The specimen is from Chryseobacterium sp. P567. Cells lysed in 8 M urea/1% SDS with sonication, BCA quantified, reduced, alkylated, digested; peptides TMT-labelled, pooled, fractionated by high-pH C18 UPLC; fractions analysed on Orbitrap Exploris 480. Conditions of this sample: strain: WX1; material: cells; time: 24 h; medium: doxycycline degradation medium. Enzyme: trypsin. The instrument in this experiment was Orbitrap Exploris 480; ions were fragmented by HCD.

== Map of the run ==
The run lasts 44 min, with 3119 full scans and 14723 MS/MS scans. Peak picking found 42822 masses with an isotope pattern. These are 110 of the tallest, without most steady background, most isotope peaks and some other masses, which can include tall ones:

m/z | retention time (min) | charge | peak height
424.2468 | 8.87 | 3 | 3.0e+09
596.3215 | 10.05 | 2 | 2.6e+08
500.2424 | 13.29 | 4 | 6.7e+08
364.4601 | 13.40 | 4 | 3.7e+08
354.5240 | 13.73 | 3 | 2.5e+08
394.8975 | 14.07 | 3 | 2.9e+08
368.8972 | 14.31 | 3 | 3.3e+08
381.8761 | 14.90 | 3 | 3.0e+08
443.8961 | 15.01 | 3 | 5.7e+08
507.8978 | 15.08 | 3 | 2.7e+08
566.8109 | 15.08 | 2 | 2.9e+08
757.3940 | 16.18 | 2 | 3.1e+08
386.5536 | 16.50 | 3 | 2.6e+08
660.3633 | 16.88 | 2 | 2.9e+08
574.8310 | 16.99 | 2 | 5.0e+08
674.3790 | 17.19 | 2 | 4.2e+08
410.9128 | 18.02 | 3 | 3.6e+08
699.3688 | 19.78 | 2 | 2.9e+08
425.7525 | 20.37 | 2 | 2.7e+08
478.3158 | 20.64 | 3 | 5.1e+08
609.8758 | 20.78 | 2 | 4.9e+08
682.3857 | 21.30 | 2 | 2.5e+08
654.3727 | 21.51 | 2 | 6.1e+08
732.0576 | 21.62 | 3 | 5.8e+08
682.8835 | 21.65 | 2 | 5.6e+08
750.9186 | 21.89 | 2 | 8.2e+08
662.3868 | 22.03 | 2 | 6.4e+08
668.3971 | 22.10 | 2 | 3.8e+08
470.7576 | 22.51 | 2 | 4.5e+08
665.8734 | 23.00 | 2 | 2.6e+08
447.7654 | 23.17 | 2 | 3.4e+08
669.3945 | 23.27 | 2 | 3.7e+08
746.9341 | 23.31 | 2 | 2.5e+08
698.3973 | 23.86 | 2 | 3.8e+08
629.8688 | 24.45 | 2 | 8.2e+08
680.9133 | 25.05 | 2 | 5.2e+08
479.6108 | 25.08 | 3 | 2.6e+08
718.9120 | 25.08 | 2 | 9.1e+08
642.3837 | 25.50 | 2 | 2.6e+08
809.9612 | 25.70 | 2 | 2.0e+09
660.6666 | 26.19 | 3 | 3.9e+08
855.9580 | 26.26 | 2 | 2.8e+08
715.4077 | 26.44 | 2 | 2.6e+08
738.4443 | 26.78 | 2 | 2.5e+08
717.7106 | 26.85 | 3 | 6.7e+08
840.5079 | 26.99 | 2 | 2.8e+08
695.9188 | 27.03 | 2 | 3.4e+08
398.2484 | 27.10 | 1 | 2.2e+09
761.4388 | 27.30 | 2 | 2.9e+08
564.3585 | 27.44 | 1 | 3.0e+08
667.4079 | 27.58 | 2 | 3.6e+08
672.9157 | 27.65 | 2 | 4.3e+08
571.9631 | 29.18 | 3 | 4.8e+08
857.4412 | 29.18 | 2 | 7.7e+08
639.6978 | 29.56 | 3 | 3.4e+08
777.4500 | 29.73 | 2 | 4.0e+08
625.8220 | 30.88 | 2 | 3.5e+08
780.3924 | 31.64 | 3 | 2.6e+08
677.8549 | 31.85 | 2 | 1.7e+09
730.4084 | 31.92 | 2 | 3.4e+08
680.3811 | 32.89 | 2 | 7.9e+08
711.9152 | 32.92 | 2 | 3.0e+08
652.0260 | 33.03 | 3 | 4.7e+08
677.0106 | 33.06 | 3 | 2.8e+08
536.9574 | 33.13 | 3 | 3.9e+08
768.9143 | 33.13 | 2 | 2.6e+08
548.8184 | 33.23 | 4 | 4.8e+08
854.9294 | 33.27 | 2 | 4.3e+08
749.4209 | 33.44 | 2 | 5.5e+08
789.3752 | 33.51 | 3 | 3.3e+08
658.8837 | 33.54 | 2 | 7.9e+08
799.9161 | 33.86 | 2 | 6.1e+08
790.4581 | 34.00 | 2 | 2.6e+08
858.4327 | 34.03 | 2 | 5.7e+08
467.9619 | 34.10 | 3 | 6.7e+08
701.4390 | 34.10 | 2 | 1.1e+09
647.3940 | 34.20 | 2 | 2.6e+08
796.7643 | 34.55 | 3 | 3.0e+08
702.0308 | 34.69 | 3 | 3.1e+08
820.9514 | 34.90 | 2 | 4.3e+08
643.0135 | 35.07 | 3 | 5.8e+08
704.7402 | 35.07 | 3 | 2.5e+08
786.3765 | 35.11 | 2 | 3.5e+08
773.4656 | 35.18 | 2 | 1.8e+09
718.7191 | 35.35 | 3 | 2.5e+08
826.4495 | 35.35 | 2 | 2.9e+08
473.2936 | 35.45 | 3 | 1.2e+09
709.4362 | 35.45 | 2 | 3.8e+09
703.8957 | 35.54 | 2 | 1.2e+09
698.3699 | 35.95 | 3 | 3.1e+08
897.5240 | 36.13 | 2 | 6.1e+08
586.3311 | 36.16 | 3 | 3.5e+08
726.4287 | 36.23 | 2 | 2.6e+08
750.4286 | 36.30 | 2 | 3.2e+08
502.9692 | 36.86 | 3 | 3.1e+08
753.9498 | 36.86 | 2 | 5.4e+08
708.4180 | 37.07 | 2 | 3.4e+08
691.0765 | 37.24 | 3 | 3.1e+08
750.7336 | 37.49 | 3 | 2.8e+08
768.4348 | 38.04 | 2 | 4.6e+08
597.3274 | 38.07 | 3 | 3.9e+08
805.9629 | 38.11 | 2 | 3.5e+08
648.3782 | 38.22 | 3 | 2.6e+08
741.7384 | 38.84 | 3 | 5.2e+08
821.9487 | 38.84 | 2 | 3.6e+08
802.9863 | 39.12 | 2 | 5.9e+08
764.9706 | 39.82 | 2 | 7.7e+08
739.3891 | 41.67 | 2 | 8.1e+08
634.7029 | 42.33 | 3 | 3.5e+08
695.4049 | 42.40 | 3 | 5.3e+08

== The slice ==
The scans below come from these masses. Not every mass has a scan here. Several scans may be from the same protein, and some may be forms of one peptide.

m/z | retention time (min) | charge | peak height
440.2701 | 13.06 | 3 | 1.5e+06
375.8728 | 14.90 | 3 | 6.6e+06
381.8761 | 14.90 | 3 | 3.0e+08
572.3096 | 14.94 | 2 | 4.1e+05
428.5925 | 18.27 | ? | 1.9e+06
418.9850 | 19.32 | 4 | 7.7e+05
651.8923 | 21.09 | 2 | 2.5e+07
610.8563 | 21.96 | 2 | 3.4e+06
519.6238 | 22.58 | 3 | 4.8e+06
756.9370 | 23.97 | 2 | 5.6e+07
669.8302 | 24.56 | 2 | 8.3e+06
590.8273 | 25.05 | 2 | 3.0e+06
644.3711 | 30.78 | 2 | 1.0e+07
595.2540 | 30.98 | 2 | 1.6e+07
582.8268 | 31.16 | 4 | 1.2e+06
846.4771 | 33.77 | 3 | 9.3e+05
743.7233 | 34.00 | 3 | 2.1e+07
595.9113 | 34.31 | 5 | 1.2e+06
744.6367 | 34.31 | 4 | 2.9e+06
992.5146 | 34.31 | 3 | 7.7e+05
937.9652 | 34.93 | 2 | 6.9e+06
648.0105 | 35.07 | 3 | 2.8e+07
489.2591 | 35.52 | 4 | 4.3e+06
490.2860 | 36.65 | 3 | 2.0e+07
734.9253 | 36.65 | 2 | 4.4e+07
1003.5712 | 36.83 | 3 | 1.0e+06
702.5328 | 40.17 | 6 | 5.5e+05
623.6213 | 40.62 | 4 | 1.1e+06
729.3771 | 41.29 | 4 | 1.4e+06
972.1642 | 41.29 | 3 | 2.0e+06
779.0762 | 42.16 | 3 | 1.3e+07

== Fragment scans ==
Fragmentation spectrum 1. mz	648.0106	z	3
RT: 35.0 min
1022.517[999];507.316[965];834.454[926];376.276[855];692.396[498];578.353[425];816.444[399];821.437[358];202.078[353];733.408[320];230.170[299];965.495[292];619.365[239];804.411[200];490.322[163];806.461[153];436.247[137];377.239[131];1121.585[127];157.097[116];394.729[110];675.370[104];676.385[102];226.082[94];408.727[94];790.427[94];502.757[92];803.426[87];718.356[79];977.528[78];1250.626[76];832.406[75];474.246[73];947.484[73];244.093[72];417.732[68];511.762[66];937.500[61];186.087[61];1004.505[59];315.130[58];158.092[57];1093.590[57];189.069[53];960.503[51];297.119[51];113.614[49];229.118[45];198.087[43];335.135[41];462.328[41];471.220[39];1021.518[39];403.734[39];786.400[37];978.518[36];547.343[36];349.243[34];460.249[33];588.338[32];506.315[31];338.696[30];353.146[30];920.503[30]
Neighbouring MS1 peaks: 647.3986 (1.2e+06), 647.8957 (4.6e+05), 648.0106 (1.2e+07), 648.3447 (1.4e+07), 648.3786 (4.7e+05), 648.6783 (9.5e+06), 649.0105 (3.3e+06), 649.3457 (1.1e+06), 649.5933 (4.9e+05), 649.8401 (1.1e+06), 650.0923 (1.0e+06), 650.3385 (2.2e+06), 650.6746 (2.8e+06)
Rank 1: [+229.1629]-FIEGGTMGVENAMK[+229.1629] - near certain, 99%
From: L-lysine-epsilon aminotransferase (EU348_22120, A0A411DTT3, Chryseobacterium indologenes)
Peak labels:
ion	m/z
y1 +K[+229.1629]	376.28
y2 +M	507.32
y3 +A	578.35
y4 +N	692.40
y5 +E	821.44
y6 +V	920.50
y7 +G	977.53
b1 +[+229.1629]-F	377.24
b2 +I	490.32
b3 +E	619.37
b4 +G	676.39
b5 +G	733.41
b6 +T	834.45
b7 +M	965.50
b8 +G	1022.52
b9 +V	1121.59
b10 +E	1250.63
y4-NH3	675.37
y5-H2O	803.43
y5-NH3	804.41
y7-NH3	960.50
b6-H2O	816.44
b7-H2O	947.48
b8-H2O	1004.51
a1	349.24
a2	462.33
a6	806.46
a7	937.50
a9	1093.59
int. GV	157.10
int. NA-CO	158.09
int. NA	186.09
int. MG	189.07
int. EN-H2O	226.08
int. VE	229.12
int. EN	244.09
int. ENA-H2O	297.12
int. ENA	315.13
intact tag	230.17

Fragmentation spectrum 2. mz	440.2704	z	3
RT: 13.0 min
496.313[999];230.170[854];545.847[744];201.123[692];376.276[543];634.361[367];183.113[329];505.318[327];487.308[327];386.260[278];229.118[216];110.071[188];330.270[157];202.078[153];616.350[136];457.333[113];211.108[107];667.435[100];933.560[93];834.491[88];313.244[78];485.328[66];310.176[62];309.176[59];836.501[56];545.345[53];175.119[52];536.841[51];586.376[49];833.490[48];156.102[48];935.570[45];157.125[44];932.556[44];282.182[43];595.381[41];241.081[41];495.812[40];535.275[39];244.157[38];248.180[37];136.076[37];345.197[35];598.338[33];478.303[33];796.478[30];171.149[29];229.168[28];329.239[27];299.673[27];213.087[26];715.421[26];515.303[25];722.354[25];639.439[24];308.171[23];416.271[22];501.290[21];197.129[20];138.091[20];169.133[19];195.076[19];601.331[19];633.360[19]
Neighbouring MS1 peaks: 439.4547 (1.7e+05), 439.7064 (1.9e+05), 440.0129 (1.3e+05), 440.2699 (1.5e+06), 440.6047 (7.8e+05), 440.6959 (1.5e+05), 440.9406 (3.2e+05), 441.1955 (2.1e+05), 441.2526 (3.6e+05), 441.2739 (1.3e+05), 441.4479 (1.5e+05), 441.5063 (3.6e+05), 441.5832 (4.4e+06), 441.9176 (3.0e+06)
Rank 1: EVVK[+229.1629]EEK[+229.1629] - near certain, 99%
From: Insulinase family protein (EU348_15445, A0A411DQ58, Chryseobacterium indologenes)
Peak labels:
ion	m/z
y1 +K[+229.1629]	376.28
y2 +E	505.32
y3 +E	634.36
y4 2+ +K[+229.1629]	496.31
y5 2+ +V	545.85
y6 2+ +V	595.38
b2 +EV	229.12
y2-H2O	487.31
y2-H2O 2+	244.16
y3-H2O	616.35
y5-H2O 2+	536.84
y6-H2O 2+	586.38
b2-H2O	211.11
b3-H2O	310.18
b4-H2O	667.44
b5-H2O	796.48
a2	201.12
int. VK[+229.1629]	457.33
int. VK[+229.1629]EE	715.42
intact tag	230.17

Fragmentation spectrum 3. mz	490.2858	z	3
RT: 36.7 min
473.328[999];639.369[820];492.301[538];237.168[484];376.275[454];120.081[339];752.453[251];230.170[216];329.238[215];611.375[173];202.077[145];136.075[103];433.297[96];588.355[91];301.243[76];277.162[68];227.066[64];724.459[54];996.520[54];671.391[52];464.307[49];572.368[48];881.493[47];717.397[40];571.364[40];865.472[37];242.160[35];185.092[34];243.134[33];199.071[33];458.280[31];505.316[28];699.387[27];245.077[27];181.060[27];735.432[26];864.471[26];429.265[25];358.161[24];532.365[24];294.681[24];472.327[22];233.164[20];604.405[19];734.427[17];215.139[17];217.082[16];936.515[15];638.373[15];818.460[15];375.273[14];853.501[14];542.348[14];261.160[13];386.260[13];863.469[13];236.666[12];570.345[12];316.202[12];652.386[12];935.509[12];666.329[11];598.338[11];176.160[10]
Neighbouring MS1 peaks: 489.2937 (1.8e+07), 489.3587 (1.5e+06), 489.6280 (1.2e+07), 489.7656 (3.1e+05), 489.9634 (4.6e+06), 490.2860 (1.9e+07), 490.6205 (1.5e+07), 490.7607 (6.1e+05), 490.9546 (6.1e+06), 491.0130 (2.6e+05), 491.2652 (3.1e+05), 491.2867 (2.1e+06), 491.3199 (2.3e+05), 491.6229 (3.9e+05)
Rank 1: [+229.1629]-VYFLEDPK[+229.1629] - very likely, 95%
From: Long-chain fatty acid--CoA ligase (EG352_09100, A0AAD1DV06, Chryseobacterium indologenes)
Peak labels:
ion	m/z
y1 +K[+229.1629]	376.28
y2 +P	473.33
y2 2+	237.17
y3 +D	588.36
y3 2+	294.68
y4 +E	717.40
b1 +[+229.1629]-V	329.24
b2 +Y	492.30
b3 +F	639.37
b4 +L	752.45
b5 +E	881.49
b6 +D	996.52
y3-H2O	570.35
y4-H2O	699.39
a1	301.24
a2	464.31
a3	611.38
a4	724.46
a5	853.50
int. LE-CO	215.14
int. ED-CO	217.08
int. ED-H2O	227.07
int. FL-CO	233.16
int. LE	243.13
int. ED	245.08
int. FL	261.16
int. LED	358.16
Imm-F	120.08
Imm-Y	136.08
intact tag	230.17

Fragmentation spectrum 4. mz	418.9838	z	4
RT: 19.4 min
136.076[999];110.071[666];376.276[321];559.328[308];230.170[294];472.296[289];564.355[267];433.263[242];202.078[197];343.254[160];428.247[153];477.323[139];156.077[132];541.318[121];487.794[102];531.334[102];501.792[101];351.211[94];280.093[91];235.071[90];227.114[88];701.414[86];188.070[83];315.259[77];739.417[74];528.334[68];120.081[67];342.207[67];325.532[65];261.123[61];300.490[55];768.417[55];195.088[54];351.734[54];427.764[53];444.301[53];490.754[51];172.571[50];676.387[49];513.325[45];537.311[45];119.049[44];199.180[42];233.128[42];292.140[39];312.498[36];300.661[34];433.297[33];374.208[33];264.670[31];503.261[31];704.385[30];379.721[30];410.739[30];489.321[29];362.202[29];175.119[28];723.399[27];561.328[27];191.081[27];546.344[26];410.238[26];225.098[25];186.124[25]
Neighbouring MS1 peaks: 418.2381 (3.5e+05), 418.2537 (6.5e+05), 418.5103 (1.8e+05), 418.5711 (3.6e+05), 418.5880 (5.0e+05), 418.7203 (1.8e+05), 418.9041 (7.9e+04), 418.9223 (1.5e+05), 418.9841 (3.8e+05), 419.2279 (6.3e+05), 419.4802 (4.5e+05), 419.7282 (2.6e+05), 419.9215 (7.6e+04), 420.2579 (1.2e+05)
Rank 1: [+229.1629]-LES[-18.0106]YNPGHSTK[+229.1629] - likely, 75%
From: Cysteine synthase family protein (EG352_03955, A0A5R9PUW2, Chryseobacterium indologenes), if the peptide is right
Peak labels:
ion	m/z
y1 +K[+229.1629]	376.28
y2 +T	477.32
y3 +S	564.36
y4 +H	701.41
y4 2+	351.21
y5 2+ +G	379.72
y6 2+ +P	428.25
b1 +[+229.1629]-L	343.25
b2 +E	472.30
b3 +S[-18.0106]	541.32
b4 +Y	704.39
y3-H2O	546.34
y4-H2O 2+	342.21
a1	315.26
a2	444.30
a3	513.33
a4	676.39
int. GH	195.09
int. HS	225.10
int. PGH	292.14
Imm-H	110.07
Imm-Y	136.08
intact tag	230.17

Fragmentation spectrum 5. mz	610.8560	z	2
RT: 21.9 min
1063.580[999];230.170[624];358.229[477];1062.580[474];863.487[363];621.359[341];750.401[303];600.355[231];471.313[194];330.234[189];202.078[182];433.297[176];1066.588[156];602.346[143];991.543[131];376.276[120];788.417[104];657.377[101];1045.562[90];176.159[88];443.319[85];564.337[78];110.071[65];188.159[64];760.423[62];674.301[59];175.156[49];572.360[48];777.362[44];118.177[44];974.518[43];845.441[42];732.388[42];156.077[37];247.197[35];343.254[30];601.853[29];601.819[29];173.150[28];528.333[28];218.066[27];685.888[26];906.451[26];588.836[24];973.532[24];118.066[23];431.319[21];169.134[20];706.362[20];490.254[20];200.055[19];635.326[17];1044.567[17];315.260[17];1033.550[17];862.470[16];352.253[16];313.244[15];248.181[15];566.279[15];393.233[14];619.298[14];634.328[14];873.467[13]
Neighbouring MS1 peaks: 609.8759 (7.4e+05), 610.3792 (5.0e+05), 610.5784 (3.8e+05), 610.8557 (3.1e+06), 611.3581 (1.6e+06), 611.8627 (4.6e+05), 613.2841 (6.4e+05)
Rank 1: [+229.1629]-QIEGMGK[+229.1629] - near certain, 99%
From: Cysteine synthase family protein (EG352_03955, A0A5R9PUW2, Chryseobacterium indologenes)
Peak labels:
ion	m/z
y1 +K[+229.1629]	376.28
y2 +G	433.30
y3 +M	564.34
y4 +G	621.36
y5 +E	750.40
y6 +I	863.49
b1 +[+229.1629]-Q	358.23
b2 +I	471.31
b3 +E	600.36
b4 +G	657.38
b5 +M	788.42
b6 +G	845.44
y5-H2O	732.39
a1	330.23
a2	443.32
a3	572.36
a5	760.42
parent-H2O 2+	601.85
parent-NH3 2+	602.35
intact tag	230.17

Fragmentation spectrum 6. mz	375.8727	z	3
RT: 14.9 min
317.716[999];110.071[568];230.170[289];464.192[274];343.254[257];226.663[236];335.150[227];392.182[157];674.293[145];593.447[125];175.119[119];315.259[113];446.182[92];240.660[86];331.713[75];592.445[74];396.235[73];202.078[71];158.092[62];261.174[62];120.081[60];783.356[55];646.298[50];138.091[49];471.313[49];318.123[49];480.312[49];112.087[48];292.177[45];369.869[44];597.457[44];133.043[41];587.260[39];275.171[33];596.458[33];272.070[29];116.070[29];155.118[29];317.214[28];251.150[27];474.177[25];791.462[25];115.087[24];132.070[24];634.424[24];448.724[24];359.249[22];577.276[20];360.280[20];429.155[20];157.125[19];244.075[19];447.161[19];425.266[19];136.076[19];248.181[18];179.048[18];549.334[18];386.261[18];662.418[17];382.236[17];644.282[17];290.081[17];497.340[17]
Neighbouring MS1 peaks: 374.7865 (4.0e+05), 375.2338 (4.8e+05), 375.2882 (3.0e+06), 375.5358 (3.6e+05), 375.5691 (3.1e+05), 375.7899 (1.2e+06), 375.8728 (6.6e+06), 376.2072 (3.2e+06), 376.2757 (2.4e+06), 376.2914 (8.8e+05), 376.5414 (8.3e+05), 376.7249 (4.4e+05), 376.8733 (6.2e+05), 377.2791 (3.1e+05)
Rank 1: [+229.1629]-LHS[-18.0106]IEC[+57.0215]R - very likely, 90%
From: Biotin carboxylase (accC, A0A1Z3W569, Chryseobacterium indologenes)
Peak labels:
ion	m/z
y1 +R	175.12
y2 +C[+57.0215]	335.15
y3 +E	464.19
y4 +I	577.28
y5 +S[-18.0106]	646.30
y6 +H	783.36
y6 2+	392.18
b1 +[+229.1629]-L	343.25
b2 +H	480.31
b2 2+	240.66
b3 +S[-18.0106]	549.33
b3 2+	275.17
b4 +I	662.42
b4 2+	331.71
b5 +E	791.46
b5 2+	396.24
y1-NH3	158.09
y2-NH3	318.12
y3-H2O	446.18
y3-NH3	447.16
a1	315.26
a4	634.42
parent-H2O 3+	369.87
int. EC[+57.0215]-H2O	272.07
int. EC[+57.0215]	290.08
Imm-H	110.07
Imm-R-NH3	112.09
Imm-C(cam)	133.04
intact tag	230.17

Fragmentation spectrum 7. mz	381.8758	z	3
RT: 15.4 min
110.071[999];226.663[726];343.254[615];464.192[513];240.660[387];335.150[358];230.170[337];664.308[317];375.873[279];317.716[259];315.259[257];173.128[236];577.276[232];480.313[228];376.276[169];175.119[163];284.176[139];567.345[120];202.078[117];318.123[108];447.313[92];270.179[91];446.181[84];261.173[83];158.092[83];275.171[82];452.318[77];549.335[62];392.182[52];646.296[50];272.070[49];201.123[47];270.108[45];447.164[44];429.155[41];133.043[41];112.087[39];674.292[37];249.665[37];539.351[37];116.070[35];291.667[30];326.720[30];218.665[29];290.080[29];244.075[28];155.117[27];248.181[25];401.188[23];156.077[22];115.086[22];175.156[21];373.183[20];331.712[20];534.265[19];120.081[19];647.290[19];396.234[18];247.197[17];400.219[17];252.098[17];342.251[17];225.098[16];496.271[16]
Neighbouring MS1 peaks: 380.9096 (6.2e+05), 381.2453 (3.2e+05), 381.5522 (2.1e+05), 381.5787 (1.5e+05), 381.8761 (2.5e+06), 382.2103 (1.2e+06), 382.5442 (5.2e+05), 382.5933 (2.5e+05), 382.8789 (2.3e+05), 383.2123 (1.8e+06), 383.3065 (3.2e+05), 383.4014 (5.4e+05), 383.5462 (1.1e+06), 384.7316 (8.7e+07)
Against scan 6, this peptide measures about 18.01 Da heavier. Shared peaks include that scan's b1, b2, b2 2+, y1, y2, y3 and y4. Moved by the same mass, divided by the ion's charge: that scan's b3 to 567.35, b3 2+ to 284.18, y5 to 664.31, y6 2+ to 401.19.
Rank 1: [+229.1629]-LHSIEC[+57.0215]R - near certain, 99%
From: Biotin carboxylase (accC, A0A1Z3W569, Chryseobacterium indologenes)
Peak labels:
ion	m/z
y1 +R	175.12
y2 +C[+57.0215]	335.15
y3 +E	464.19
y4 +I	577.28
y5 +S	664.31
y6 2+ +H	401.19
b1 +[+229.1629]-L	343.25
b2 +H	480.31
b2 2+	240.66
b3 +S	567.35
b3 2+	284.18
y1-NH3	158.09
y2-NH3	318.12
y3-H2O	446.18
y3-NH3	447.16
y5-H2O	646.30
y6-H2O 2+	392.18
b3-H2O	549.34
b3-H2O 2+	275.17
b4-H2O 2+	331.71
b5-H2O 2+	396.23
a1	315.26
a2	452.32
a3	539.35
parent-H2O 3+	375.87
int. SI-CO	173.13
int. SI	201.12
int. HS	225.10
int. EC[+57.0215]-H2O	272.07
int. EC[+57.0215]	290.08
Imm-H	110.07
Imm-R-NH3	112.09
Imm-C(cam)	133.04
intact tag	230.17

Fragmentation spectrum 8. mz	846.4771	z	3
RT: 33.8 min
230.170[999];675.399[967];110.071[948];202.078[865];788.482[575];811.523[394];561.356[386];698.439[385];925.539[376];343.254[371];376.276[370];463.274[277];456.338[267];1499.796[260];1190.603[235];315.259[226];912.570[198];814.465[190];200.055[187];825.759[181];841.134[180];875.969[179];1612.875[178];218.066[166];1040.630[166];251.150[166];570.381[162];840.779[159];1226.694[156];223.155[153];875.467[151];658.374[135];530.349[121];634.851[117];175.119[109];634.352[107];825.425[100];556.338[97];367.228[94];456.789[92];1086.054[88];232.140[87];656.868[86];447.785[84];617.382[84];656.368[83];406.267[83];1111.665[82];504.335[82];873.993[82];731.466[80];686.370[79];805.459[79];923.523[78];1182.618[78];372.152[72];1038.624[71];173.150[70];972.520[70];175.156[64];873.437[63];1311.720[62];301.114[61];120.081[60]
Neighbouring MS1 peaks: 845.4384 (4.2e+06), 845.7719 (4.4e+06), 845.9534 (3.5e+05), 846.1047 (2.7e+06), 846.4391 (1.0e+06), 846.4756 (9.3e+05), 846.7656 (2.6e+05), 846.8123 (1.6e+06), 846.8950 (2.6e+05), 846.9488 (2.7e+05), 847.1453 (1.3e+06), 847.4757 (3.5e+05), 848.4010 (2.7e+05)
Rank 1: [+229.1629]-IINQITQADSGEIHINGQK[+229.1629] - near certain, 99%
From: ABC transporter ATP-binding protein (EU348_04915, A0A411DJI4, Chryseobacterium indologenes)
Peak labels:
ion	m/z
y1 +K[+229.1629]	376.28
y2 +Q	504.34
y3 +G	561.36
y4 +N	675.40
y5 +I	788.48
y6 +H	925.54
y6 2+	463.27
y7 +I	1038.62
y10 +SGE	1311.72
y10 2+	656.37
b1 +[+229.1629]-I	343.25
b2 +I	456.34
b3 +N	570.38
b4 +Q	698.44
b5 +I	811.52
b6 +T	912.57
b7 +Q	1040.63
b8 +A	1111.67
b9 +D	1226.69
b12 +SGE	1499.80
b13 +I	1612.88
b14 2+ +H	875.47
y4-NH3	658.37
a1	315.26
int. IH-CO	223.16
int. IH	251.15
Imm-H	110.07
intact tag	230.17
y10 2+ isotope	656.87
b14 2+ isotope	875.97

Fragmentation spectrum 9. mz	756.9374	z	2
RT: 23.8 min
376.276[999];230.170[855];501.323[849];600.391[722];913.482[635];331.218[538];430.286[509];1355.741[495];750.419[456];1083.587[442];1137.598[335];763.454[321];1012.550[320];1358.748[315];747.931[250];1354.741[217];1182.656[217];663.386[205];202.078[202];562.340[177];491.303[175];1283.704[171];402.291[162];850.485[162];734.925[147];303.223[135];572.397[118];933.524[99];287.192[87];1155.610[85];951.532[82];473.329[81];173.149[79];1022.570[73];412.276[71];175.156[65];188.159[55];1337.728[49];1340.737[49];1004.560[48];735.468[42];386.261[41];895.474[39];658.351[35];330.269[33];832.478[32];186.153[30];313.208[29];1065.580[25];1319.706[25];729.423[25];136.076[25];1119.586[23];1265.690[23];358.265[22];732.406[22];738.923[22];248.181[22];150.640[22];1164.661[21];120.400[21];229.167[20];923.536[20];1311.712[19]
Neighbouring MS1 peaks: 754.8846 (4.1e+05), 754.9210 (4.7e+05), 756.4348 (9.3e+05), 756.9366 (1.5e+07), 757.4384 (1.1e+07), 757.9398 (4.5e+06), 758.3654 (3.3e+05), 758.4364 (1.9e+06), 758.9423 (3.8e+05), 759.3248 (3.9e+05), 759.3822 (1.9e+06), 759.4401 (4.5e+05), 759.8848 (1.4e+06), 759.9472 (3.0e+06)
Rank 1: [+229.1629]-TVAVYSTADK[+229.1629] - near certain, 99%
From: Biotin carboxylase (accC, A0A1Z3W569, Chryseobacterium indologenes)
Peak labels:
ion	m/z
y1 +K[+229.1629]	376.28
y2 +D	491.30
y3 +A	562.34
y4 +T	663.39
y5 +S	750.42
y6 +Y	913.48
y7 +V	1012.55
y8 +A	1083.59
y9 +V	1182.66
b1 +[+229.1629]-T	331.22
b2 +V	430.29
b3 +A	501.32
b4 +V	600.39
b5 +Y	763.45
b6 +S	850.49
b7 +T	951.53
b8 +A	1022.57
b9 +D	1137.60
y1-H2O	358.27
y5-H2O	732.41
y6-H2O	895.47
y8-H2O	1065.58
b2-H2O	412.28
b6-H2O	832.48
b7-H2O	933.52
b8-H2O	1004.56
b9-H2O	1119.59
a1	303.22
a2	402.29
a3	473.33
a4	572.40
a7	923.54
parent-H2O 2+	747.93
Imm-Y	136.08
intact tag	230.17

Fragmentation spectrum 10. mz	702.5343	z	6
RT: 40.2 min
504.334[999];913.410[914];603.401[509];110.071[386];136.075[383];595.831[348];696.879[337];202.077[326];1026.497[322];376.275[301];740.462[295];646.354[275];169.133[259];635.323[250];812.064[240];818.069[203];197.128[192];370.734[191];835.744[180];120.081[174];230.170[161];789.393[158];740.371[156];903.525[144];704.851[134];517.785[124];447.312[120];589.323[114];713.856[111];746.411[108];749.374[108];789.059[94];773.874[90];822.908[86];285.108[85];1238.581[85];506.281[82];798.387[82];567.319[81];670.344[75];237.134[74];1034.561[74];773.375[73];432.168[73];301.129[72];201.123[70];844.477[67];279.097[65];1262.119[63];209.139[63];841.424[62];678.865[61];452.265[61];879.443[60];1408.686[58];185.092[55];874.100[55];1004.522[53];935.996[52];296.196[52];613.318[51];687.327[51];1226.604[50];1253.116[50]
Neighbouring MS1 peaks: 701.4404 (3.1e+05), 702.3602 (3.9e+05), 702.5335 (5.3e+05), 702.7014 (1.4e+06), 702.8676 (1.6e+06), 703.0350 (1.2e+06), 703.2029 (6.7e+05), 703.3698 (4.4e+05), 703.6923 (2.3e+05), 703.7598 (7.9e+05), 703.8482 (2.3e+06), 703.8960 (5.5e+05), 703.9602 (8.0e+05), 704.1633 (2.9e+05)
Rank 1: [+229.1629]-FEEYDLPN[+0.9840]GLHVILHQDNSAPVVTTGVMYHVGAK[+229.1629] - very likely, 95%
From: Insulinase family protein (EU348_15445, A0A411DQ58, Chryseobacterium indologenes)
Peak labels:
ion	m/z
y1 +K[+229.1629]	376.28
y2 +A	447.31
y3 +G	504.33
y4 +V	603.40
y5 +H	740.46
y5 2+	370.73
y6 +Y	903.53
y6 2+	452.27
y7 +M	1034.56
y7 2+	517.79
y8 2+ +V	567.32
y9 2+ +G	595.83
y10 2+ +T	646.35
y11 2+ +T	696.88
y12 2+ +V	746.41
y14 2+ +PV	844.48
b2 +[+229.1629]-FE	506.28
b3 +E	635.32
b4 +Y	798.39
b5 +D	913.41
b6 +L	1026.50
b8 +PN[+0.9840]	1238.58
b10 +GL	1408.69
b11 2+ +H	773.38
b12 2+ +V	822.91
b13 2+ +I	879.44
b14 2+ +L	936.00
b15 2+ +H	1004.52
b18 3+ +QDN	789.06
b19 2+ +S	1226.60
b19 3+	818.07
b20 2+ +A	1262.12
b21 3+ +P	874.10
b20-H2O 2+	1253.12
int. PV-CO	169.13
int. PV	197.13
int. VT	201.12
int. HV-CO	209.14
int. HV	237.13
int. YD	279.10
int. PVV	296.20
int. YH	301.13
int. MYH	432.17
Imm-H	110.07
Imm-F	120.08
Imm-Y	136.08
intact tag	230.17
b11 2+ isotope	773.87
b18 3+ isotope	789.39

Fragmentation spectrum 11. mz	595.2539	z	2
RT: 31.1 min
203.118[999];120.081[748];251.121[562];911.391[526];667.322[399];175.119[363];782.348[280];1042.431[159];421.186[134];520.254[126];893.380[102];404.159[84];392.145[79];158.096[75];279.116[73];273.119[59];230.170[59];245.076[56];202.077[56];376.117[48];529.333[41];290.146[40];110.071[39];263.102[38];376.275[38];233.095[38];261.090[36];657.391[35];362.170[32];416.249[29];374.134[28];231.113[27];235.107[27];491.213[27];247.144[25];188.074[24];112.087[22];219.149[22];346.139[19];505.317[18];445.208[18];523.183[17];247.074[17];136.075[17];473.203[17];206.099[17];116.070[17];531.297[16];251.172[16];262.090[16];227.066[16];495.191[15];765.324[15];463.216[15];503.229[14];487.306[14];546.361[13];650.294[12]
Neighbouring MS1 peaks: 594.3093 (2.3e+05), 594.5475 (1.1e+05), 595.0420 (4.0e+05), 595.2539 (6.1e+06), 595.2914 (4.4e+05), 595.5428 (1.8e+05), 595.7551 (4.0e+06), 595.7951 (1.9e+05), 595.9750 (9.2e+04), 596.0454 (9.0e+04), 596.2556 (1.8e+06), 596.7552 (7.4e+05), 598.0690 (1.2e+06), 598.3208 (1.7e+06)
Rank 1: FMEDFVMDR - near certain, 99%
From: Biotin carboxylase (accC, A0A1Z3W569, Chryseobacterium indologenes)
Peak labels:
ion	m/z
y1 +R	175.12
y2 +D	290.15
y3 +M	421.19
y4 +V	520.25
y5 +F	667.32
y6 +D	782.35
y7 +E	911.39
y8 +M	1042.43
b2 +FM	279.12
b4 +ED	523.18
y2-NH3	273.12
y3-NH3	404.16
y4-NH3	503.23
y5-NH3	650.29
y6-NH3	765.32
y7-H2O	893.38
a2	251.12
a4	495.19
int. FV-CO	219.15
int. ED-H2O	227.07
int. ME-CO	233.10
int. DF-CO	235.11
int. ED	245.08
int. MD	247.07
int. FV	247.14
int. ME	261.09
int. DF	263.10
int. DFV	362.17
int. EDF-H2O	374.13
int. MED	376.12
int. EDF	392.15
int. EDFV	491.21
Imm-R-NH3	112.09
Imm-F	120.08

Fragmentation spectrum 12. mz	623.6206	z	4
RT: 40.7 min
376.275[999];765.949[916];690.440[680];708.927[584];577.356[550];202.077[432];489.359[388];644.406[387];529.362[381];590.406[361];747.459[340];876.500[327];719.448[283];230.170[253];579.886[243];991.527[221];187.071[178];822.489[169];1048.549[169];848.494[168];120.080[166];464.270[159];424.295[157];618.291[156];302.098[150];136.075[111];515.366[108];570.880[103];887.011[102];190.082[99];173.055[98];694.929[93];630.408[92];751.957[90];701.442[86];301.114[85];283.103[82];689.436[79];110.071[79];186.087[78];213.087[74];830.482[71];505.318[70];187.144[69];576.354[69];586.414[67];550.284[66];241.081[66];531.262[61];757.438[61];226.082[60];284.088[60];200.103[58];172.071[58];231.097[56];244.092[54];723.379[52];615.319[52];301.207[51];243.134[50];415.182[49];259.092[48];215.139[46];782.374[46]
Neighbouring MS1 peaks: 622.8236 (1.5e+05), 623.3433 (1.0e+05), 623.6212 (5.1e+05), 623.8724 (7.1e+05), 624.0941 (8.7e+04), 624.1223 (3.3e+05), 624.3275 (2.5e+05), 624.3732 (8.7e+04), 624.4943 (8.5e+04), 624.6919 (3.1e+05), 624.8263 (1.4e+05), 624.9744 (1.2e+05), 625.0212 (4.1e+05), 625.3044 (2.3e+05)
Rank 1: [+229.1629]-LK[+229.1629]FPITEENLEETIK[+229.1629] - near certain, 99%
From: L-lysine-epsilon aminotransferase (EU348_22120, A0A411DTT3, Chryseobacterium indologenes)
Peak labels:
ion	m/z
y1 +K[+229.1629]	376.28
y2 +I	489.36
y3 +T	590.41
y4 +E	719.45
y5 +E	848.49
b3 2+ +[+229.1629]-LK[+229.1629]F	424.30
b5 2+ +PI	529.36
b6 2+ +T	579.89
b7 2+ +E	644.41
b8 2+ +E	708.93
b9 2+ +N	765.95
b10 2+ +L	822.49
b11 2+ +E	887.01
y4-H2O	701.44
y5-H2O	830.48
b6-H2O 2+	570.88
b9-NH3 2+	757.44
int. IT-CO	187.14
int. TE-H2O	213.09
int. IT	215.14
int. EN-H2O	226.08
int. TE	231.10
int. EE-H2O	241.08
int. LE	243.13
int. EN	244.09
int. EE	259.09
Imm-F	120.08
intact tag	230.17

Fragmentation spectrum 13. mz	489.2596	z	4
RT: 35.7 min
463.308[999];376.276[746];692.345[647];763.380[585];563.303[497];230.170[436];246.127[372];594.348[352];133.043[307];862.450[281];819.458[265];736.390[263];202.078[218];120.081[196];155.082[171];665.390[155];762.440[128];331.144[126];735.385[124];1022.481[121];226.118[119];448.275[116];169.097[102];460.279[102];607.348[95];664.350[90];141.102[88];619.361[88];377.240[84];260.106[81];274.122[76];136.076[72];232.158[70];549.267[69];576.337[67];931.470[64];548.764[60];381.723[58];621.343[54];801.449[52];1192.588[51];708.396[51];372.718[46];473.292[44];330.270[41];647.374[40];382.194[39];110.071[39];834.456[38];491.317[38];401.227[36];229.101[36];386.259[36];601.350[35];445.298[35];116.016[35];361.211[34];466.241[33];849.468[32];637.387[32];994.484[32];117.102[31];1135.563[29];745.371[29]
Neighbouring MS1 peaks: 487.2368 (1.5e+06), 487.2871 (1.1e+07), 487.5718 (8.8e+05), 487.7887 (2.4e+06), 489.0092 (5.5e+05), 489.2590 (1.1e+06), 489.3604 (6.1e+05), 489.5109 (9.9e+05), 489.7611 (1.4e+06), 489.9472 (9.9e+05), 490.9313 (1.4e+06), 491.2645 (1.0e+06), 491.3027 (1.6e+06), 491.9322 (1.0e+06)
Rank 1: [+229.1629]-FADEAVC[+57.0215]IGPAMSK[+229.1629] - near certain, 99%
From: Biotin carboxylase (accC, A0A1Z3W569, Chryseobacterium indologenes)
Peak labels:
ion	m/z
y1 +K[+229.1629]	376.28
y2 +S	463.31
y2 2+	232.16
y3 +M	594.35
y4 +A	665.39
y5 +P	762.44
y5 2+	381.72
y6 +G	819.46
b1 +[+229.1629]-F	377.24
b2 +A	448.28
b3 +D	563.30
b4 +E	692.35
b5 +A	763.38
b6 +V	862.45
b7 +C[+57.0215]	1022.48
b8 +I	1135.56
b9 +G	1192.59
y2-H2O	445.30
y3-H2O	576.34
y4-H2O	647.37
y5-H2O 2+	372.72
y6-H2O	801.45
y6-H2O 2+	401.23
b5-H2O	745.37
a4	664.35
a5	735.39
a6	834.46
a7	994.48
int. PA-CO	141.10
int. GP	155.08
int. PA	169.10
int. GPA	226.12
int. C[+57.0215]I-CO	246.13
int. VC[+57.0215]	260.11
int. C[+57.0215]I	274.12
int. AVC[+57.0215]	331.14
Imm-F	120.08
Imm-C(cam)	133.04
intact tag	230.17

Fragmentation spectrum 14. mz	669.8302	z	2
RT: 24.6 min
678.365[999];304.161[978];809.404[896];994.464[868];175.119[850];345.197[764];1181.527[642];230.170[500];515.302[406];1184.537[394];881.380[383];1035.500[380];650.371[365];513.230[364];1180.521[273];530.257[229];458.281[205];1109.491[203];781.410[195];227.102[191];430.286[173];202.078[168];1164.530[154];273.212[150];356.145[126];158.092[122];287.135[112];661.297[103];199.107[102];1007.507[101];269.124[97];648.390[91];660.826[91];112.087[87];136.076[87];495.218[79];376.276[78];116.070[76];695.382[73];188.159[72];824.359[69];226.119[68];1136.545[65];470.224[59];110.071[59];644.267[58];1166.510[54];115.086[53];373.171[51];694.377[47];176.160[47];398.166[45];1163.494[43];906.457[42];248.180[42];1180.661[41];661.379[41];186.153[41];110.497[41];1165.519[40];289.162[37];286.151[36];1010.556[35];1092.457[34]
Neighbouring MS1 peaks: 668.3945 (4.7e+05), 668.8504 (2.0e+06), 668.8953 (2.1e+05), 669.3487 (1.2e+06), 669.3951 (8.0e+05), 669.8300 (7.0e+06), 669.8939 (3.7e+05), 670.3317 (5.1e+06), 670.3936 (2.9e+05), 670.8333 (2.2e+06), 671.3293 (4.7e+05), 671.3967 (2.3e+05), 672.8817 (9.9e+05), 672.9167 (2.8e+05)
Rank 1: [+229.1629]-DIGYMPEER - near certain, 99%
From: ABC transporter ATP-binding protein (EU348_04915, A0A411DJI4, Chryseobacterium indologenes)
Peak labels:
ion	m/z
y1 +R	175.12
y2 +E	304.16
y4 +PE	530.26
y5 +M	661.30
y6 +Y	824.36
y7 +G	881.38
y8 +I	994.46
b1 +[+229.1629]-D	345.20
b2 +I	458.28
b3 +G	515.30
b4 +Y	678.37
b5 +M	809.40
b6 +P	906.46
b7 +E	1035.50
y1-NH3	158.09
y2-H2O	286.15
y2-NH3	287.14
y4-NH3	513.23
y5-NH3	644.27
a2	430.29
a4	650.37
a5	781.41
a7	1007.51
parent-H2O 2+	660.83
int. PE-CO	199.11
int. PE	227.10
int. PEE	356.15
Imm-R-NH3	112.09
Imm-Y	136.08
intact tag	230.17

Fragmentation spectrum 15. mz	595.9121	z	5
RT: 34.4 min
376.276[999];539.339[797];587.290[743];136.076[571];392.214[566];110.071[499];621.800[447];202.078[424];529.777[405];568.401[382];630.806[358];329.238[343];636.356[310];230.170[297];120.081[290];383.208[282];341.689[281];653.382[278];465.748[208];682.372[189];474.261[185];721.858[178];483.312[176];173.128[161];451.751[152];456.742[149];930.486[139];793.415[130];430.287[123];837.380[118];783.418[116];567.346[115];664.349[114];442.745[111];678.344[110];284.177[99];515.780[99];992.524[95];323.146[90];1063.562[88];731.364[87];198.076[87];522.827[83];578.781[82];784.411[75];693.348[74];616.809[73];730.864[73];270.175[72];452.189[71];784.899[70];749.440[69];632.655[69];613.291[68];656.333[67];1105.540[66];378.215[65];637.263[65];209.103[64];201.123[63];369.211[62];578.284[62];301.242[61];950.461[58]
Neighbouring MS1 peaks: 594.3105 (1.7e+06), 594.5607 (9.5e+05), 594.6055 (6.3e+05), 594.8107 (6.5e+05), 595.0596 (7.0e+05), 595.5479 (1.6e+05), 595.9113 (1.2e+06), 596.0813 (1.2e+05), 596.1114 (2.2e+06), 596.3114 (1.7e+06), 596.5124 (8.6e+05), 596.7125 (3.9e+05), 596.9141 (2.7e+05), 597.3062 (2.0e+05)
Rank 1: [+229.1629]-SIHDTFQDSLSLANHAENLNYK[+229.1629] - near certain, 99%
From: Luciferase-like monooxygenase (EG352_11315, A0AAD1DUZ0, Chryseobacterium indologenes)
Peak labels:
ion	m/z
y1 +K[+229.1629]	376.28
y2 +Y	539.34
y2 2+	270.18
y3 +N	653.38
b2 +[+229.1629]-SI	430.29
b3 +H	567.35
b3 2+	284.18
b4 +D	682.37
b4 2+	341.69
b5 +T	783.42
b5 2+	392.21
b6 +F	930.49
b6 2+	465.75
b7 2+ +Q	529.78
b8 2+ +D	587.29
b9 2+ +S	630.81
b11 2+ +LS	730.86
b15 3+	632.66
b16 3+ +A	656.33
b18 2+ +EN	1105.54
y3-NH3	636.36
y4-NH3	749.44
y6-NH3	992.52
y7-NH3	1063.56
y10-NH3 2+	693.35
y12-NH3 2+	793.42
b5-H2O 2+	383.21
b6-H2O 2+	456.74
b8-H2O 2+	578.28
b8-NH3 2+	578.78
b9-H2O 2+	621.80
b10-H2O 2+	678.34
b11-H2O 2+	721.86
int. SL-CO	173.13
int. SL	201.12
int. HA	209.10
int. ANH	323.15
int. NHAE	452.19
Imm-H	110.07
Imm-F	120.08
Imm-Y	136.08
intact tag	230.17
b11 2+ isotope	731.36

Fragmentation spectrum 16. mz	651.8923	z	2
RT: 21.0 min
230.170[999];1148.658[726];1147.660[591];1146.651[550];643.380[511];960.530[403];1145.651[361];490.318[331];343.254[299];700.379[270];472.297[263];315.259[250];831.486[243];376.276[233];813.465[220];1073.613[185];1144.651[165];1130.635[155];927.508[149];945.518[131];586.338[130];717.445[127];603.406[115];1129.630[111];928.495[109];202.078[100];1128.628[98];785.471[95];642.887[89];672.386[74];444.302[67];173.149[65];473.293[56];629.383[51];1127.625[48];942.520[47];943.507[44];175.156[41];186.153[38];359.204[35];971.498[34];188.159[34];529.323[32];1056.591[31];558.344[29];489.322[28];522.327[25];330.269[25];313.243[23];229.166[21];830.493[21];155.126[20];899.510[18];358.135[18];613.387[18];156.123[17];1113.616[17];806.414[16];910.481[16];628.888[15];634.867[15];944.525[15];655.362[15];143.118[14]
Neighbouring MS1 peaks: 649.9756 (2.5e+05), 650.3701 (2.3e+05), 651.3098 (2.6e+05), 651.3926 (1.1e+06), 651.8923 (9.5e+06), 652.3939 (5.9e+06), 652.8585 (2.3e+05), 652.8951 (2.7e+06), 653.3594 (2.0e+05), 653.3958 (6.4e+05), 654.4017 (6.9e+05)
Rank 1: [+229.1629]-IENNINK[+229.1629] - near certain, 99%
From: a variant or close relative of L-lysine-epsilon aminotransferase (EU348_22120, A0A411DTT3, Chryseobacterium indologenes)
Peak labels:
ion	m/z
y1 +K[+229.1629]	376.28
y2 +N	490.32
y3 +I	603.41
y4 +N	717.45
y5 +N	831.49
y6 +E	960.53
b1 +[+229.1629]-I	343.25
b2 +E	472.30
b3 +N	586.34
b4 +N	700.38
b5 +I	813.47
b6 +N	927.51
y2-NH3	473.29
y6-H2O	942.52
y6-NH3	943.51
b6-NH3	910.48
a1	315.26
a2	444.30
a3	558.34
a4	672.39
a5	785.47
a6	899.51
parent-H2O 2+	642.89
parent-NH3 2+	643.38
int. ENN	358.14
intact tag	230.17

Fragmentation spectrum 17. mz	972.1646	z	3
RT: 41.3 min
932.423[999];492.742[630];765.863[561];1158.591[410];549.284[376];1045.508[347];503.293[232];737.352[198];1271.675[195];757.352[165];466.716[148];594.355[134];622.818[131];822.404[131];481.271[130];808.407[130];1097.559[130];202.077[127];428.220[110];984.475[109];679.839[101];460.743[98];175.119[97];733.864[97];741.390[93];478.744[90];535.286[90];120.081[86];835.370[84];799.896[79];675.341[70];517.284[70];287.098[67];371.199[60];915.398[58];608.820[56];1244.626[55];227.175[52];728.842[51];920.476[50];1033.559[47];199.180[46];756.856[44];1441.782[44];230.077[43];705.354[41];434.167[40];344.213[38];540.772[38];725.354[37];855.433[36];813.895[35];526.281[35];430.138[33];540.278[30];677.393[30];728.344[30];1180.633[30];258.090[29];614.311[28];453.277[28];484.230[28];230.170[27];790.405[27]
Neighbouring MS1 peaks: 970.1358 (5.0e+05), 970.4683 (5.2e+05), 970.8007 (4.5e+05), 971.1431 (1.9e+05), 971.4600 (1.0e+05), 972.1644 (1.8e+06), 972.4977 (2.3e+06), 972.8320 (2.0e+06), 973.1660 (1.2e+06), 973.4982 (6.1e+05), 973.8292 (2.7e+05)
Rank 1: [+229.1629]-NHLM[+15.9949]NELFNDGLIILPC[+57.0215]GDQSLR - near certain, 99%
From: L-lysine-epsilon aminotransferase (EU348_22120, A0A411DTT3, Chryseobacterium indologenes)
Peak labels:
ion	m/z
y1 +R	175.12
y4 +QSL	503.29
y6 +GD	675.34
y7 +C[+57.0215]	835.37
y8 +P	932.42
y8 2+	466.72
y9 +L	1045.51
y10 +I	1158.59
y11 +I	1271.68
y13 +GL	1441.78
b1 +[+229.1629]-N	344.21
b2 +H	481.27
b3 +L	594.36
b4 +M[+15.9949]	741.39
b4 2+	371.20
b5 +N	855.43
b5 2+	428.22
b6 +E	984.48
b6 2+	492.74
b7 +L	1097.56
b7 2+	549.28
b8 +F	1244.63
b8 2+	622.82
b9 2+ +N	679.84
b10 2+ +D	737.35
b11 2+ +G	765.86
b12 2+ +L	822.40
y8-NH3	915.40
b4-CH4SO	677.39
b6-CH4SO	920.48
b6-NH3 2+	484.23
b7-CH4SO	1033.56
b7-H2O 2+	540.28
b7-NH3 2+	540.77
b8-CH4SO	1180.63
b10-H2O 2+	728.34
b10-NH3 2+	728.84
b11-H2O 2+	756.86
b11-NH3 2+	757.35
b12-NH3 2+	813.90
a2	453.28
int. LI-CO	199.18
int. LI	227.18
int. ND	230.08
int. PC[+57.0215]	258.09
int. NDG	287.10
int. PC[+57.0215]GD	430.14
int. FNDG	434.17
Imm-F	120.08
intact tag	230.17

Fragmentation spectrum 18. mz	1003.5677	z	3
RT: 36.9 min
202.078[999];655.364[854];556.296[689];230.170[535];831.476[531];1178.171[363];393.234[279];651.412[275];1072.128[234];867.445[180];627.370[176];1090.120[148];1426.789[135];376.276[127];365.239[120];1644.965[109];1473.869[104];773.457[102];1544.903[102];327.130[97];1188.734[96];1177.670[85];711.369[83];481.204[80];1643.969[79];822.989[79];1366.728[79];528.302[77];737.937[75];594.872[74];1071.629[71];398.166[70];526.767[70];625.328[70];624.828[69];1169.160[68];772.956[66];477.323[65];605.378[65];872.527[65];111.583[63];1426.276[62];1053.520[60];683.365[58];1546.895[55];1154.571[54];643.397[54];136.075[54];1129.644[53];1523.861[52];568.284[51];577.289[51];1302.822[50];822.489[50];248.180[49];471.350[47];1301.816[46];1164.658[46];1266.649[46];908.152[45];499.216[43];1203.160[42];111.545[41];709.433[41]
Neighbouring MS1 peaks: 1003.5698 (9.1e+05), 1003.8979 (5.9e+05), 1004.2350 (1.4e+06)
Rank 1: [+229.1629]-YYVPN[+0.9840]NATLVVAGDIK[+229.1629]PEQTK[+229.1629] - near certain, 98%
From: Insulinase family protein (EU348_15445, A0A411DQ58, Chryseobacterium indologenes)
Peak labels:
ion	m/z
y1 +K[+229.1629]	376.28
y2 +T	477.32
y3 +Q	605.38
y5 +PE	831.48
y6 +K[+229.1629]	1188.73
y6 2+	594.87
y7 +I	1301.82
y7 2+	651.41
y9 +GD	1473.87
y10 +A	1544.90
y10 2+	772.96
y11 +V	1643.97
y11 2+	822.49
y16 2+	1071.63
y18 2+ +PN[+0.9840]	1177.67
b1 +[+229.1629]-Y	393.23
b2 +Y	556.30
b3 +V	655.36
b5 +PN[+0.9840]	867.45
b9	1266.65
y18-NH3 2+	1169.16
a1	365.24
a2	528.30
a3	627.37
int. PN[+0.9840]N	327.13
int. PN[+0.9840]NA	398.17
int. IK[+229.1629]	471.35
int. PN[+0.9840]NAT	499.22
int. GDIK[+229.1629]	643.40
Imm-Y	136.08
intact tag	230.17
y10 2+ isotope	773.46
y11 2+ isotope	822.99
y7 isotope	1302.82
y11 isotope	1644.97

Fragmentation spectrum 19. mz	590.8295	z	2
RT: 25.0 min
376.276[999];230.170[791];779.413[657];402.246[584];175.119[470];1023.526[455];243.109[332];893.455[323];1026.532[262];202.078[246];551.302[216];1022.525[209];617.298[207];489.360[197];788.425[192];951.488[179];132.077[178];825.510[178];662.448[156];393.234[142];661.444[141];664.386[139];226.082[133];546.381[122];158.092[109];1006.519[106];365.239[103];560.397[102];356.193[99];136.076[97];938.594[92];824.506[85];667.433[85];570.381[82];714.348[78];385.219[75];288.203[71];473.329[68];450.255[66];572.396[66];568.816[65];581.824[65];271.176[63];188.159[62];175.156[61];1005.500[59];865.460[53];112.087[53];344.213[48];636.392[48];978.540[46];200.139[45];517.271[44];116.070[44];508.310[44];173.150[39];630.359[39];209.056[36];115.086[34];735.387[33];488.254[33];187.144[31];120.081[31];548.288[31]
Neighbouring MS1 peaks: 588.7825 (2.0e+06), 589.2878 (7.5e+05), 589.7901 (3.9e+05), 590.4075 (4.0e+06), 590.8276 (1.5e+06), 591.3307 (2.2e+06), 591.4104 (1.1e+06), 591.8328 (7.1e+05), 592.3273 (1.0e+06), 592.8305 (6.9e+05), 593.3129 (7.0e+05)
Rank 1: [+229.1629]-YGTLDNLR - near certain, 99%
From: XRE family transcriptional regulator (EU348_05695, A0A411DK35, Chryseobacterium indologenes)
Peak labels:
ion	m/z
y1 +R	175.12
y2 +L	288.20
y3 +N	402.25
y4 +D	517.27
y5 +L	630.36
y7 +GT	788.43
b1 +[+229.1629]-Y	393.23
b2 +G	450.26
b3 +T	551.30
b4 +L	664.39
b5 +D	779.41
b6 +N	893.46
y1-NH3	158.09
y2-NH3	271.18
y3-NH3	385.22
a1	365.24
a4	636.39
a6	865.46
parent-H2O 2+	581.82
Imm-R-NH3	112.09
Imm-Y	136.08
intact tag	230.17
Another precursor seems to contribute: [+229.1629]-EEEPPPPPPPPK[+229.1629], 3+, precursor 590.33. Ions: y1 376.28, y2 473.33, b2 488.25, y3 570.38, b3 617.30, y4 667.43, b4 714.35

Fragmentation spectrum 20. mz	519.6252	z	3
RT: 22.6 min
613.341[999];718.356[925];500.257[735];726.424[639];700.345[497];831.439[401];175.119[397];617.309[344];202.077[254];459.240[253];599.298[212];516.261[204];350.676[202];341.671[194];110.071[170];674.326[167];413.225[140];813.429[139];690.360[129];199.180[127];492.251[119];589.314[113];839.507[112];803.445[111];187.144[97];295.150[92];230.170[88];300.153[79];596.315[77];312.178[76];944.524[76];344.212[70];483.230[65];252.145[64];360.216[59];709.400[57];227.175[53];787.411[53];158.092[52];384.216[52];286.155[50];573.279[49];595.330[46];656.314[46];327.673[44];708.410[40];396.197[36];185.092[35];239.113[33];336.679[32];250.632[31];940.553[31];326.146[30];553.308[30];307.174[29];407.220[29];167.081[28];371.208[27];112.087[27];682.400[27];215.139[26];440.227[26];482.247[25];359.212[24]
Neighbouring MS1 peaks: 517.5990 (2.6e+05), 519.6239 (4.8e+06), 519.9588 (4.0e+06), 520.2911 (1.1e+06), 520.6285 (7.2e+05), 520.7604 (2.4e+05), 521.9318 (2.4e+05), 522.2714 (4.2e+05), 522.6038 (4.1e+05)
Rank 1: [+229.1629]-NN[+0.9840]GTTIILSTHR - near certain, 98%
From: ABC transporter ATP-binding protein (EU348_04915, A0A411DJI4, Chryseobacterium indologenes)
Peak labels:
ion	m/z
y1 +R	175.12
y2 +H	312.18
y3 +T	413.23
y4 +S	500.26
y4 2+	250.63
y5 +L	613.34
y5 2+	307.17
y6 +I	726.42
y7 +I	839.51
y8 +T	940.55
b1 +[+229.1629]-N	344.21
b2 +N[+0.9840]	459.24
b3 +G	516.26
b4 +T	617.31
b5 +T	718.36
b6 +I	831.44
b7 +I	944.52
y1-NH3	158.09
y2-NH3	295.15
y3-NH3	396.20
y4-H2O	482.25
y4-NH3	483.23
y5-H2O	595.33
y5-NH3	596.32
y6-H2O	708.41
y6-NH3	709.40
b4-H2O	599.30
b5-H2O	700.35
b6-H2O	813.43
a4	589.31
a5	690.36
a6	803.45
int. TI-CO	187.14
int. II-CO	199.18
int. TI	215.14
int. II	227.18
int. TH	239.11
int. STH	326.15
Imm-H	110.07
Imm-R-NH3	112.09
intact tag	230.17

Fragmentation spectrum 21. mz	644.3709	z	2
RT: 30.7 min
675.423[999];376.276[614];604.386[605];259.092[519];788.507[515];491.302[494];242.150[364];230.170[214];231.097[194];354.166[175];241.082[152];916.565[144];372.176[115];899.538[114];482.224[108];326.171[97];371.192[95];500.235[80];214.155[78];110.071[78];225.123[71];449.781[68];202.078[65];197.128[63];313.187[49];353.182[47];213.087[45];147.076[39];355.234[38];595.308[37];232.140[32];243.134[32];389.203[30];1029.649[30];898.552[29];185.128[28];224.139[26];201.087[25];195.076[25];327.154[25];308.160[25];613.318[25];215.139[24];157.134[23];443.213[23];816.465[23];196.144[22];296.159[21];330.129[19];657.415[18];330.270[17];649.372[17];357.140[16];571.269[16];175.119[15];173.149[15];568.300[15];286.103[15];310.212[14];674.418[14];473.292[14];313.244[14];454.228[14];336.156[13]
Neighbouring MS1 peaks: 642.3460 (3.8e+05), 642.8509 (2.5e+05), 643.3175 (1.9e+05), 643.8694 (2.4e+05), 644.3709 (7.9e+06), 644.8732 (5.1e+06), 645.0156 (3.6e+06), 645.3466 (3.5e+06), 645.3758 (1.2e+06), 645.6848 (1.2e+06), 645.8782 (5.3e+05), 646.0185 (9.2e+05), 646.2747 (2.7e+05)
Rank 1: EEIQLALDK[+229.1629] - toss-up, 50%; else EEIQIALDK[+229.1629] - toss-up, 50%
These differ only by I and L, which have the same mass.
From: L-lysine-epsilon aminotransferase (EU348_22120, A0A411DTT3, Chryseobacterium indologenes)
Peak labels for the first candidate:
ion	m/z
y1 +K[+229.1629]	376.28
y2 +D	491.30
y3 +L	604.39
y4 +A	675.42
y5 +L	788.51
y6 +Q	916.57
y7 +I	1029.65
b2 +EE	259.09
b3 +I	372.18
b4 +Q	500.24
b5 +L	613.32
y2-H2O	473.29
y4-H2O	657.42
y6-H2O	898.55
y6-NH3	899.54
y6-H2O 2+	449.78
b2-H2O	241.08
b3-H2O	354.17
b4-H2O	482.22
b5-H2O	595.31
a2	231.10
int. LA-CO	157.13
int. LA	185.13
int. IQ-CO	214.16
int. EI-CO	215.14
int. EI-H2O	225.12
int. IQ	242.15
int. EI	243.13
int. QLA	313.19
int. EIQ-H2O	353.18
int. IQL	355.23
int. EIQ	371.19
intact tag	230.17

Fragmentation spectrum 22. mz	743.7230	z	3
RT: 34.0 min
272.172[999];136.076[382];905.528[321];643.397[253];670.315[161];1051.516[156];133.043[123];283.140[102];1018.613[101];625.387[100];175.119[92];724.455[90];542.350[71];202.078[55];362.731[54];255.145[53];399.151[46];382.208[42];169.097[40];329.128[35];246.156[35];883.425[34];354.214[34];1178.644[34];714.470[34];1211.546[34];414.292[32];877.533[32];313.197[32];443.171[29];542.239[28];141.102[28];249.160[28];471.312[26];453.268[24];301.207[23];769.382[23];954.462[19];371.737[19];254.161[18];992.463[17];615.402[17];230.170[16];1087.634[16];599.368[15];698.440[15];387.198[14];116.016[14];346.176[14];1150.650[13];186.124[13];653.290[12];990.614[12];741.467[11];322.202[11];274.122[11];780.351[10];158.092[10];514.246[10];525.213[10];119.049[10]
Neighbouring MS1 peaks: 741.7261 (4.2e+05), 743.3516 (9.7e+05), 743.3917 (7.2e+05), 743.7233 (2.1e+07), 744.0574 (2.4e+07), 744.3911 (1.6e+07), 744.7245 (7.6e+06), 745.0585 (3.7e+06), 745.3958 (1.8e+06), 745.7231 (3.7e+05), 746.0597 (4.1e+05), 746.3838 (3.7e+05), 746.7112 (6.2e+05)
Rank 1: [+229.1629]-ALGATVYIC[+57.0215]PANVPADDPR - near certain, 99%
From: Cysteine synthase family protein (EG352_03955, A0A5R9PUW2, Chryseobacterium indologenes)
Peak labels:
ion	m/z
y1 +R	175.12
y2 +P	272.17
y3 +D	387.20
y6 +PAD	670.32
y7 +V	769.38
y8 +N	883.43
y9 +A	954.46
y10 +P	1051.52
y11 +C[+57.0215]	1211.55
b1 +[+229.1629]-A	301.21
b2 +L	414.29
b3 +G	471.31
b4 +A	542.35
b5 +T	643.40
b7 +VY	905.53
b8 +I	1018.61
b9 +C[+57.0215]	1178.64
y1-NH3	158.09
y2-H2O	254.16
y2-NH3	255.15
y6-NH3	653.29
b5-H2O	625.39
b6-H2O	724.46
a5	615.40
a7	877.53
a8	990.61
a9	1150.65
int. PA-CO	141.10
int. PA	169.10
int. IC[+57.0215]	274.12
int. PAN	283.14
int. C[+57.0215]PA	329.13
int. PANV	382.21
int. PADD	399.15
int. C[+57.0215]PAN	443.17
Imm-C(cam)	133.04
Imm-Y	136.08
intact tag	230.17

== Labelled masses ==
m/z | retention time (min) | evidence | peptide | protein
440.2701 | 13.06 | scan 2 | EVVK[+229.1629]EEK[+229.1629] | Insulinase family protein (A0A411DQ58)
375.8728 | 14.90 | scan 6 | [+229.1629]-LHS[-18.0106]IEC[+57.0215]R | accC
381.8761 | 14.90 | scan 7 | [+229.1629]-LHSIEC[+57.0215]R | accC
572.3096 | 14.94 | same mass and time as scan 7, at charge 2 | [+229.1629]-LHSIEC[+57.0215]R | accC
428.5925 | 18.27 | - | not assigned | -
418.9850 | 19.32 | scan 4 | [+229.1629]-LES[-18.0106]YNPGHSTK[+229.1629] (uncertain) | Cysteine synthase family protein (A0A5R9PUW2), if the peptide is right
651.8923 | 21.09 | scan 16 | [+229.1629]-IENNINK[+229.1629] | a variant or close relative of L-lysine-epsilon aminotransferase (A0A411DTT3)
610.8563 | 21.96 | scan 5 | [+229.1629]-QIEGMGK[+229.1629] | Cysteine synthase family protein (A0A5R9PUW2)
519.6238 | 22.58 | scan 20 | [+229.1629]-NN[+0.9840]GTTIILSTHR | ABC transporter ATP-binding protein (A0A411DJI4)
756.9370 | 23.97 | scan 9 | [+229.1629]-TVAVYSTADK[+229.1629] | accC
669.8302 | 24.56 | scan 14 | [+229.1629]-DIGYMPEER | ABC transporter ATP-binding protein (A0A411DJI4)
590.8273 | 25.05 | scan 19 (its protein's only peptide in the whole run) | [+229.1629]-YGTLDNLR | XRE family transcriptional regulator (A0A411DK35) (rests on one peptide)
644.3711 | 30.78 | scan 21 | EEIQLALDK[+229.1629] (I or L uncertain) | L-lysine-epsilon aminotransferase (A0A411DTT3)
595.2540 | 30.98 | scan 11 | FMEDFVMDR | accC
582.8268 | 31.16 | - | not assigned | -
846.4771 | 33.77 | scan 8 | [+229.1629]-IINQITQADSGEIHINGQK[+229.1629] | ABC transporter ATP-binding protein (A0A411DJI4)
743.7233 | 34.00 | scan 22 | [+229.1629]-ALGATVYIC[+57.0215]PANVPADDPR | Cysteine synthase family protein (A0A5R9PUW2)
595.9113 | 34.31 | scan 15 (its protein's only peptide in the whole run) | [+229.1629]-SIHDTFQDSLSLANHAENLNYK[+229.1629] | Luciferase-like monooxygenase (A0AAD1DUZ0) (rests on one peptide)
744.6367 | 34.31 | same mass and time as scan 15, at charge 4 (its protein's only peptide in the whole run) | [+229.1629]-SIHDTFQDSLSLANHAENLNYK[+229.1629] | Luciferase-like monooxygenase (A0AAD1DUZ0) (rests on one peptide)
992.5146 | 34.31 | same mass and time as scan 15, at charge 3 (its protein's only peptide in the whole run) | [+229.1629]-SIHDTFQDSLSLANHAENLNYK[+229.1629] | Luciferase-like monooxygenase (A0AAD1DUZ0) (rests on one peptide)
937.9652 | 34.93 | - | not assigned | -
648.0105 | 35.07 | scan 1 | [+229.1629]-FIEGGTMGVENAMK[+229.1629] | L-lysine-epsilon aminotransferase (A0A411DTT3)
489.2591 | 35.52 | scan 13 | [+229.1629]-FADEAVC[+57.0215]IGPAMSK[+229.1629] | accC
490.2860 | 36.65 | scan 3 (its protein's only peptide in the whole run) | [+229.1629]-VYFLEDPK[+229.1629] | Long-chain fatty acid--CoA ligase (A0AAD1DV06) (rests on one peptide)
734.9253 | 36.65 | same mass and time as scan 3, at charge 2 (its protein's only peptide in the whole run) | [+229.1629]-VYFLEDPK[+229.1629] | Long-chain fatty acid--CoA ligase (A0AAD1DV06) (rests on one peptide)
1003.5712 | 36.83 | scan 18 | [+229.1629]-YYVPN[+0.9840]NATLVVAGDIK[+229.1629]PEQTK[+229.1629] | Insulinase family protein (A0A411DQ58)
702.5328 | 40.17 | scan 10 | [+229.1629]-FEEYDLPN[+0.9840]GLHVILHQDNSAPVVTTGVMYHVGAK[+229.1629] | Insulinase family protein (A0A411DQ58)
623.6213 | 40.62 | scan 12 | [+229.1629]-LK[+229.1629]FPITEENLEETIK[+229.1629] | L-lysine-epsilon aminotransferase (A0A411DTT3)
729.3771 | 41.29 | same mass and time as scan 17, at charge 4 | [+229.1629]-NHLM[+15.9949]NELFNDGLIILPC[+57.0215]GDQSLR | L-lysine-epsilon aminotransferase (A0A411DTT3)
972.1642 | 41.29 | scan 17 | [+229.1629]-NHLM[+15.9949]NELFNDGLIILPC[+57.0215]GDQSLR | L-lysine-epsilon aminotransferase (A0A411DTT3)
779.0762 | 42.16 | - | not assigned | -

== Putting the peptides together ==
- Scans 1, 12, 16, 17 and 21: 5 peptides of L-lysine-epsilon aminotransferase (EU348_22120, A0A411DTT3, Chryseobacterium indologenes) or of its close relatives.
- Scans 2, 10 and 18: 3 peptides of Insulinase family protein (EU348_15445, A0A411DQ58, Chryseobacterium indologenes). These scans cover residues 25-58, 144-150 and 202-222 of its 437 residues.
- Scans 5 and 22: 2 peptides of Cysteine synthase family protein (EG352_03955, A0A5R9PUW2, Chryseobacterium indologenes). These scans cover residues 109-127 and 231-237 of its 345 residues. Scan 4 may belong here too.
- Scans 6, 7, 9, 11 and 13: 4 peptides of Biotin carboxylase (accC, A0A1Z3W569, Chryseobacterium indologenes). These scans cover residues 28-37, 44-57, 330-336 and 438-446 of its 451 residues.
- Scans 8, 14 and 20: 3 peptides of ABC transporter ATP-binding protein (EU348_04915, A0A411DJI4, Chryseobacterium indologenes). These scans cover residues 48-66, 74-82 and 179-190 of its 303 residues.